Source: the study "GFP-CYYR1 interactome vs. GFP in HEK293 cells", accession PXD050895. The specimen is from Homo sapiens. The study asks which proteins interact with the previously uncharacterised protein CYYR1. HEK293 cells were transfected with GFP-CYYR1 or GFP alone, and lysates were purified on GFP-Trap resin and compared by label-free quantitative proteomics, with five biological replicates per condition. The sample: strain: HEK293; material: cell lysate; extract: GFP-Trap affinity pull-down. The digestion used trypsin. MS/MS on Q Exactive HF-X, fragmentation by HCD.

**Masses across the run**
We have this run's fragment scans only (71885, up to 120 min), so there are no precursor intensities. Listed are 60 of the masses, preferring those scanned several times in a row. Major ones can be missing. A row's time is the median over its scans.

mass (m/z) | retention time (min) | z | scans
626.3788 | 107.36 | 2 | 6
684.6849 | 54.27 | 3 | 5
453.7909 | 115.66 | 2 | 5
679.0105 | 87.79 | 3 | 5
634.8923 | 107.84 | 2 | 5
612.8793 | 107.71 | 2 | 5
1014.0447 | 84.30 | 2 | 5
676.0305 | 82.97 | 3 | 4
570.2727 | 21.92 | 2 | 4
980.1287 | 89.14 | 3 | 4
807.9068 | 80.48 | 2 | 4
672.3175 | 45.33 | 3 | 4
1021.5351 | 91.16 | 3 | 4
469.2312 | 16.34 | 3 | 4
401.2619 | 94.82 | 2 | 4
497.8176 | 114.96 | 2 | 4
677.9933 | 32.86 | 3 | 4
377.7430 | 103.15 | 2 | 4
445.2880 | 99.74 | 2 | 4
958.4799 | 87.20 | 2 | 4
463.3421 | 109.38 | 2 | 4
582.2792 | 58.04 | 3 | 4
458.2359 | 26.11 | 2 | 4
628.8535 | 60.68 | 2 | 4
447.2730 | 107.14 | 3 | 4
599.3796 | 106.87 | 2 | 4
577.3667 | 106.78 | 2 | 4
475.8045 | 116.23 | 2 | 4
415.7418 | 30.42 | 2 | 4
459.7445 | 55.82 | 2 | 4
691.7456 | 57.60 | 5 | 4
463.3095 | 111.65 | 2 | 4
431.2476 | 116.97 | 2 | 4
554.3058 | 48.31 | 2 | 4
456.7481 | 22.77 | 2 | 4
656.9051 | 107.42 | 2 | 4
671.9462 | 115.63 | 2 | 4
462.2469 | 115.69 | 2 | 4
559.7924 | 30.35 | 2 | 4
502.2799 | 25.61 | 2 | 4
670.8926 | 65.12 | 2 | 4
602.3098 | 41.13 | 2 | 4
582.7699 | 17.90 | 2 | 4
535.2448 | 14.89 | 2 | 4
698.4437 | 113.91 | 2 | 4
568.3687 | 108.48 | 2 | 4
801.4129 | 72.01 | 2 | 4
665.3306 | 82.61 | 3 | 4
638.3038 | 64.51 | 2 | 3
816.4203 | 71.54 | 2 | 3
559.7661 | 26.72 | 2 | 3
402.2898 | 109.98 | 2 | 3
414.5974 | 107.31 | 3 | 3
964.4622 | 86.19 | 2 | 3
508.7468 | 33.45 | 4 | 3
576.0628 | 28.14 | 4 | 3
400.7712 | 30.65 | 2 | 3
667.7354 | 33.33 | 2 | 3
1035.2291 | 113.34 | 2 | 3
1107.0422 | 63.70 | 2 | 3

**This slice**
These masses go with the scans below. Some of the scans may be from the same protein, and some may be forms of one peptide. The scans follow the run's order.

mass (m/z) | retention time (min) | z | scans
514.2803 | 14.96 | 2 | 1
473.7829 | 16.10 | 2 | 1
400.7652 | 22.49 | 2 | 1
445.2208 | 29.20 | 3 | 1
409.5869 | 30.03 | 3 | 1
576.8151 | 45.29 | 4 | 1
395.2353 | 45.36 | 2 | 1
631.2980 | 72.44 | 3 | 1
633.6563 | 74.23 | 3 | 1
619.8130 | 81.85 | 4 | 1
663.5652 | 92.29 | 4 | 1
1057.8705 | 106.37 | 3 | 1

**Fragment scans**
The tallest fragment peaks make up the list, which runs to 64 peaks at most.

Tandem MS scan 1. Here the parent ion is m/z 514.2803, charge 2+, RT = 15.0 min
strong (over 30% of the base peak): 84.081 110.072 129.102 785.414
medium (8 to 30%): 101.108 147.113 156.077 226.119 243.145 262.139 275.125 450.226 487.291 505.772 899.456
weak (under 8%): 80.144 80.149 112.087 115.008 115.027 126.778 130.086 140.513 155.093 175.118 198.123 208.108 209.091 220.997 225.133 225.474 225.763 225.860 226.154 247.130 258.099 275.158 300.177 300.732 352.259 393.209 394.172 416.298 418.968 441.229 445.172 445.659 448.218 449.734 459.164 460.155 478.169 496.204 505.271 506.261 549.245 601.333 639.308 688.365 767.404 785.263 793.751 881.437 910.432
Top candidate: KNPSNPKDK 0.99
From: Transcriptional regulator QRICH1 (QRICH1, Q2TAL8)
Matched peaks: 129.102 y1-H2O+ | 84.081 immonium K-NH3 | 785.414 y7+ | 226.119 b2-NH3+ | 450.226 y8++ | 243.145 b2+ | 899.456 y8+ | 147.113 y1+ | 505.772 precursor-NH3++ | 101.108 a1+ | 262.139 y2+ | 487.291 y4+ | 505.271 precursor-H2O++ | 393.209 y7++ | 881.437 b8+ | 130.086 y1-NH3+ | 639.308 int. PSNPKD | 441.229 b8++ | 225.133 b2-H2O+ | 688.365 y6+ | 767.404 y7-H2O+ | 601.333 y5+

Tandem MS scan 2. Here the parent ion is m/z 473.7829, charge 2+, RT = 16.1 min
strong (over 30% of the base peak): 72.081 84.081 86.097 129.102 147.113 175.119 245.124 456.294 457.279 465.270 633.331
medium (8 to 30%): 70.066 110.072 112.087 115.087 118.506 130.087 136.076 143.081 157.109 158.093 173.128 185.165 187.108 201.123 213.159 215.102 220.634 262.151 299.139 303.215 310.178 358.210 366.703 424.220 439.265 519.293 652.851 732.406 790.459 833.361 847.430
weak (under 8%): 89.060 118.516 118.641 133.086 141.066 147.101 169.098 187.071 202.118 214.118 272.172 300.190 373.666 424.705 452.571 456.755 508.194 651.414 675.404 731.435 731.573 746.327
Top candidate: RYIKNPR 0.85
From: T-complex protein 1 subunit gamma (CCT3, P49368)
Matched peaks: 175.119 y1+ | 86.097 immonium L/I | 465.270 precursor-NH3++ | 84.081 immonium K-NH3 | 70.066 immonium P | 157.109 y1-H2O+ | 112.087 immonium R-NH3 | 519.293 int. YIKN | 158.093 y1-NH3+ | 790.459 y6+ | 136.076 immonium Y | 272.172 y2+ | 675.404 b5+

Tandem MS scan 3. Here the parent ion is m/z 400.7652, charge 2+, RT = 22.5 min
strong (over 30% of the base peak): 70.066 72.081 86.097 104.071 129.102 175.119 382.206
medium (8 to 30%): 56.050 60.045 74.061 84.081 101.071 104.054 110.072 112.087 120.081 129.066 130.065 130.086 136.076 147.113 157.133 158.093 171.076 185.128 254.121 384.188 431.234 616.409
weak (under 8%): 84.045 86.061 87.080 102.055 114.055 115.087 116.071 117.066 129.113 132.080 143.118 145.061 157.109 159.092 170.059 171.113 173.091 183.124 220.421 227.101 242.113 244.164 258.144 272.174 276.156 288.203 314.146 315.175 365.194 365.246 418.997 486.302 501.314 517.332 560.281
Top candidate: ALVLKEK 0.95
From: RNA polymerase II-associated protein 3 (RPAP3, Q9H6T3)
Matched peaks: 86.097 immonium L/I | 129.102 y1-H2O+ | 72.081 immonium V | 84.081 immonium K-NH3 | 157.133 a2+ | 147.113 y1+ | 130.086 y1-NH3+ | 185.128 b2+ | 616.409 y5+ | 84.045 immonium E-H2O | 102.055 immonium E | 517.332 y4+ | 276.156 y2+ | 258.144 y2-H2O+ | 365.246 y6++

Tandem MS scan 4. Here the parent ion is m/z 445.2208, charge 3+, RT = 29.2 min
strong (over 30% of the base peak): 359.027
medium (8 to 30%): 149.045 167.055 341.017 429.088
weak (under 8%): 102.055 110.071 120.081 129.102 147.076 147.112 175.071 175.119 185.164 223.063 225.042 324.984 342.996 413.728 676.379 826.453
Top candidate: SSDAFTTQHALR 0.90
From: Chromosome-associated kinesin KIF4A (KIF4A, O95239)
Matched peaks: 120.081 immonium F | 147.076 a2+ | 175.071 b2+ | 110.071 immonium H | 175.119 y1+ | 826.453 y7+ | 413.728 y7++

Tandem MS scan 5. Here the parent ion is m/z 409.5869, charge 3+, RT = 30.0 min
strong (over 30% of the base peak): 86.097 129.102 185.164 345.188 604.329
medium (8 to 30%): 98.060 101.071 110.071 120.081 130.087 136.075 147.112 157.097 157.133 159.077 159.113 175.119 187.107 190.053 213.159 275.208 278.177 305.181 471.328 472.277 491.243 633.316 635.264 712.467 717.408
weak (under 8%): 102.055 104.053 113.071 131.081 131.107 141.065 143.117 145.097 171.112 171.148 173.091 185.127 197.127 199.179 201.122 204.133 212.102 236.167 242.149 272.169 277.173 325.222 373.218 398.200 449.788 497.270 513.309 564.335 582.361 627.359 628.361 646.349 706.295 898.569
Top candidate: VGTASVLQPVKK 0.99
From: Transcriptional regulator QRICH1 (QRICH1, Q2TAL8)
Matched peaks: 86.097 immonium L/I | 129.102 a2+ | 471.328 y4+ | 147.112 y1+ | 101.071 immonium Q | 130.087 y1-NH3+ | 275.208 y2+ | 712.467 y6+ | 157.097 b2+ | 582.361 y5-NH3+ | 628.361 b7+ | 398.200 b5-H2O+ | 898.569 y8+ | 497.270 b6-H2O+ | 325.222 int. PVK | 449.788 y8++ | 564.335 y11++ | 236.167 y4++
Probably mixed in: VLLGETGK (2+, m/z 408.74): 204.133 y2+ | 213.159 b2+ | 305.181 y3+ | 491.243 y5+ | 604.329 y6+ | 717.408 y7+

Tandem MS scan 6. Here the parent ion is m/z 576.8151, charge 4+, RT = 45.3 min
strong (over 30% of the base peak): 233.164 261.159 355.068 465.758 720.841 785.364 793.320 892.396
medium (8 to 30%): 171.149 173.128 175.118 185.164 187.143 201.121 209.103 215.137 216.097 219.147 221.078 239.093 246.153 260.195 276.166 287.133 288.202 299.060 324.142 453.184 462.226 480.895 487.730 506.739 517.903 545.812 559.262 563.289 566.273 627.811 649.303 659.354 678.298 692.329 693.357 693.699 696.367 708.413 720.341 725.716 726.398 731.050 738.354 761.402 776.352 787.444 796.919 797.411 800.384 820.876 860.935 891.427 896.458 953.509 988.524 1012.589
Top candidate: ISQALASKENSYPKEADIVIK 0.90
From: RNA polymerase II-associated protein 3 (RPAP3, Q9H6T3)
Matched peaks: 173.128 a2+ | 731.050 y20+++ | 260.195 y2+ | 201.121 b2+ | 1012.589 y9+ | 896.458 y16++ | 659.354 y18+++ | 860.935 y15++ | 787.444 y7+ | 988.524 y18++
Probably mixed in: LFVDTDADTR (2+, m/z 576.78): 175.118 y1+ | 261.159 b2+ | 276.166 y2+ | 462.226 y4+ | 678.298 y6+ | 793.320 y7+ | 892.396 y8+

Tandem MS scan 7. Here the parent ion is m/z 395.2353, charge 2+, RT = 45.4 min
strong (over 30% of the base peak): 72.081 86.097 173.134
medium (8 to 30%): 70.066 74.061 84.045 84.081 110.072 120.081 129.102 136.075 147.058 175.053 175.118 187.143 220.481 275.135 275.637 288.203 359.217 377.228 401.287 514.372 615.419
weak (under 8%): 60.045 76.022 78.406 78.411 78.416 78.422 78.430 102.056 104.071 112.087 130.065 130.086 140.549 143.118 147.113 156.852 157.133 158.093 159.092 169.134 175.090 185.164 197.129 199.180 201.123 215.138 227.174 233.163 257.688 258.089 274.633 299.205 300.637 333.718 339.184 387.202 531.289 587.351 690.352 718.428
Top candidate: ACTILLR 0.99
From: T-complex protein 1 subunit gamma (CCT3, P49368)
Matched peaks: 86.097 immonium L/I | 401.287 y3+ | 175.118 y1+ | 147.058 a2+ | 175.053 b2+ | 74.061 immonium T | 615.419 y5+ | 514.372 y4+ | 288.203 y2+ | 112.087 immonium R-NH3 | 158.093 y1-NH3+ | 718.428 y6+ | 257.688 y4++ | 299.205 y5-H2O++ | 258.089 b3-H2O+

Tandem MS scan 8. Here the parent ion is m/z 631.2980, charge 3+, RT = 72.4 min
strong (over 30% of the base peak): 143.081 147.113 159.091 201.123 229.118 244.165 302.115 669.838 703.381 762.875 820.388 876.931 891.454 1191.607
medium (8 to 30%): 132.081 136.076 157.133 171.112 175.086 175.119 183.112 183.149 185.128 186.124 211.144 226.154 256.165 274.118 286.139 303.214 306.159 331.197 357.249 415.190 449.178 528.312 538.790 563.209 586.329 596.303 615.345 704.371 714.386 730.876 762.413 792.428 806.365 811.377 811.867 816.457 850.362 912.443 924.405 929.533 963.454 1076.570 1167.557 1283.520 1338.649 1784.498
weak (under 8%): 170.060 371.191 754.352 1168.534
Top candidate: IGDEYFTFITDCKDPK 0.90
From: T-complex protein 1 subunit gamma (CCT3, P49368)
Matched peaks: 244.165 y2+ | 147.113 y1+ | 136.076 immonium Y | 171.112 b2+ | 806.365 y7+ | 226.154 y2-H2O+ | 286.139 b3+

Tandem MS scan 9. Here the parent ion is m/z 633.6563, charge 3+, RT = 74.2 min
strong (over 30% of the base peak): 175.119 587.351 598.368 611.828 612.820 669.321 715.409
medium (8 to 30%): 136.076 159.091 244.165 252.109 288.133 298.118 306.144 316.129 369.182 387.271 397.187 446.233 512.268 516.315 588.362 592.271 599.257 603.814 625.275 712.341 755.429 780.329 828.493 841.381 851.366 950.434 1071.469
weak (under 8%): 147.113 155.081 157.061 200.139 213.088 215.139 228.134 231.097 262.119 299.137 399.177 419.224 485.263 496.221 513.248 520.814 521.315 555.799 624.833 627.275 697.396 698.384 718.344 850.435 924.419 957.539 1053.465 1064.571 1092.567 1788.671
Top candidate: NHFAEIETELQAELVR 0.99
From: Chromosome-associated kinesin KIF4A (KIF4A, O95239)
Matched peaks: 175.119 y1+ | 587.351 y5+ | 715.409 y6+ | 599.257 b5+ | 712.341 b6+ | 828.493 y7+ | 516.315 y4+ | 841.381 b7+ | 252.109 b2+ | 387.271 y3+ | 1071.469 b9+ | 924.419 b8-H2O+ | 698.384 y6-NH3+ | 399.177 b3+ | 957.539 y8+ | 1053.465 b9-H2O+ | 697.396 y6-H2O+

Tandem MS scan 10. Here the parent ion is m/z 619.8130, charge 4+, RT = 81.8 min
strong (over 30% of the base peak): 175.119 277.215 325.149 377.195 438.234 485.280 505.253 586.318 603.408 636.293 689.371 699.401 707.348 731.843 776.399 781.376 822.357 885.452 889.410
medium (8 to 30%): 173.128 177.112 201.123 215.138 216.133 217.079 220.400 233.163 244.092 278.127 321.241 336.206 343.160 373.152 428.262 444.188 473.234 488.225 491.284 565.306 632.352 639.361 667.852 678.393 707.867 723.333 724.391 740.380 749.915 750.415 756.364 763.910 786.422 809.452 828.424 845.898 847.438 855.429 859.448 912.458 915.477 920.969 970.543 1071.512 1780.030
Top candidate: GASKEILSEVERNLQDAMQVCR 0.99
From: T-complex protein 1 subunit gamma (CCT3, P49368)
Matched peaks: 505.253 y4+ | 636.293 y5+ | 586.318 b6+ | 377.195 y3+ | 822.357 y7+ | 889.410 y15++ | 781.376 y13++ | 885.452 b16++ | 175.119 y1+ | 731.843 y12++ | 699.401 b7+ | 915.477 b9+ | 845.898 y14++ | 473.234 b5+ | 278.127 y2+ | 201.123 int. LS | 920.969 b17++ | 763.910 b14++ | 217.079 int. SE | 173.128 int. LS-CO | 912.458 b17-NH3++ | 216.133 int. SK | 723.333 y12-NH3++ | 244.092 int. QD | 786.422 b8+

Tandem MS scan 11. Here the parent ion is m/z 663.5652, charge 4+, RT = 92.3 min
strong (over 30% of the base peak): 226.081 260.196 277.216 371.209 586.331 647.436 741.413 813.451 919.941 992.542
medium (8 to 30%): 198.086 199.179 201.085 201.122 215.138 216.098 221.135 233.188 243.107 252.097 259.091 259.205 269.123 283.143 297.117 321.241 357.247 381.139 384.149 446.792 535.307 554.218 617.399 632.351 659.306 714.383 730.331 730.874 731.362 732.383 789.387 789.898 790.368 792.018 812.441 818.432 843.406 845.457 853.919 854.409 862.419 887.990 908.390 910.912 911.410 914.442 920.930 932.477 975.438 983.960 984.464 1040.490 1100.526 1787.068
Top candidate: QNAEELQDFMRDLENWEKDIK 0.90
From: RNA polymerase II-associated protein 3 (RPAP3, Q9H6T3)
Matched peaks: 260.196 y2+ | 919.941 y14++ | 226.081 b2-NH3+ | 297.117 b3-NH3+ | 911.410 y14-NH3++ | 975.438 y15-NH3++ | 984.464 y15++ isotope | 862.419 y13++ | 554.218 b5-H2O+ | 243.107 b2+ | 818.432 y6+ | 983.960 y15++ | 908.390 b15-H2O++ | 932.477 y7+ | 659.306 precursor-NH3++++ | 632.351 y5+ | 1040.490 y16++
Probably mixed in: KEDLVFIFWAPESAPLK (3+, m/z 664.03): 357.247 y3+ | 732.383 b6+ | 812.441 y8+ | 992.542 b8+

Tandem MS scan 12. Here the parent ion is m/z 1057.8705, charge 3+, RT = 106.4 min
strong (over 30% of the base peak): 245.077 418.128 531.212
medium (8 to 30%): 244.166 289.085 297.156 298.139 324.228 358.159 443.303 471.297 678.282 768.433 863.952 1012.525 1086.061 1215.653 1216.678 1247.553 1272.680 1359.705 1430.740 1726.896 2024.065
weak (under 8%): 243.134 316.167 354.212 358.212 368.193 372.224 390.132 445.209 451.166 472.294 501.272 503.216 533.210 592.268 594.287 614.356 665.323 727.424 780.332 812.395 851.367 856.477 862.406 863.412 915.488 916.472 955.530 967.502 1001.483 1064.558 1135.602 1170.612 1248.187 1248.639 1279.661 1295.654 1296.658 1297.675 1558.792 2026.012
Top candidate: (ac)-MDELFPLIFPAEPAQASGPYVEIIEQPK 0.99
From: Transcription factor p65 (RELA, Q04206)
Matched peaks: 418.128 b3+ | 531.212 b4+ | 245.077 int. DE | 289.085 b2+ | 1726.896 y16+ | 678.282 b5+ | 324.228 int. PLI | 1359.705 y12+ | 244.166 y2+ | 471.297 int. LFPL | 1215.653 y10+ | 863.952 y16++ | 1086.061 y20++ | 1012.525 y19++ | 297.156 int. PAQ | 1272.680 y11+ | 1430.740 y13+ | 298.139 int. PAE | 358.159 int. DEL | 2024.065 y19+ | 856.477 y7+ | 614.356 y5+ | 445.209 int. FPAE | 390.132 a3+ | 503.216 a4+ | 358.212 int. LFP | 501.272 y4+ | 594.287 int. PAEPAQ | 955.530 y8+ | 1001.483 b8+ | 727.424 y6+ | 1558.792 y14+ | 316.167 int. FPA | 368.193 int. PAQA | 243.134 int. EL | 372.224 y3+ | 354.212 y3-H2O+

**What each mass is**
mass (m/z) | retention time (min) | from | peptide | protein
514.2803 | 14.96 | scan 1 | KNPSNPKDK | QRICH1
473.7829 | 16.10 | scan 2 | RYIKNPR | CCT3
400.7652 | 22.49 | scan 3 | ALVLKEK | RPAP3
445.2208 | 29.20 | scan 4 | SSDAFTTQHALR | KIF4A
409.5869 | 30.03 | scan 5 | VGTASVLQPVKK | QRICH1
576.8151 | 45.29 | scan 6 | ISQALASKENSYPKEADIVIK | RPAP3
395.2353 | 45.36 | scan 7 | ACTILLR | CCT3
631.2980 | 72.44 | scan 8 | IGDEYFTFITDCKDPK | CCT3
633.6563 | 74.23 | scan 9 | NHFAEIETELQAELVR | KIF4A
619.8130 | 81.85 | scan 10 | GASKEILSEVERNLQDAMQVCR | CCT3
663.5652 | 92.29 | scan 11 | QNAEELQDFMRDLENWEKDIK | RPAP3
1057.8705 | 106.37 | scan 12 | (ac)-MDELFPLIFPAEPAQASGPYVEIIEQPK | RELA

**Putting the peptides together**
- Scans 1 and 5: 2 peptides of Transcriptional regulator QRICH1 (QRICH1, Q2TAL8). These scans cover residues 236-247 and 656-664 of its 776 residues.
- Scans 2, 7, 8 and 10: 4 peptides of T-complex protein 1 subunit gamma (CCT3, P49368). These scans cover residues 231-237 and 355-399 of its 545 residues.
- Scans 3, 6 and 11: 3 peptides of RNA polymerase II-associated protein 3 (RPAP3, Q9H6T3). These scans cover residues 16-36, 133-139 and 244-264 of its 665 residues.
- Scans 4 and 9: 2 peptides of Chromosome-associated kinesin KIF4A (KIF4A, O95239). These scans cover residues 507-518 and 907-922 of its 1232 residues.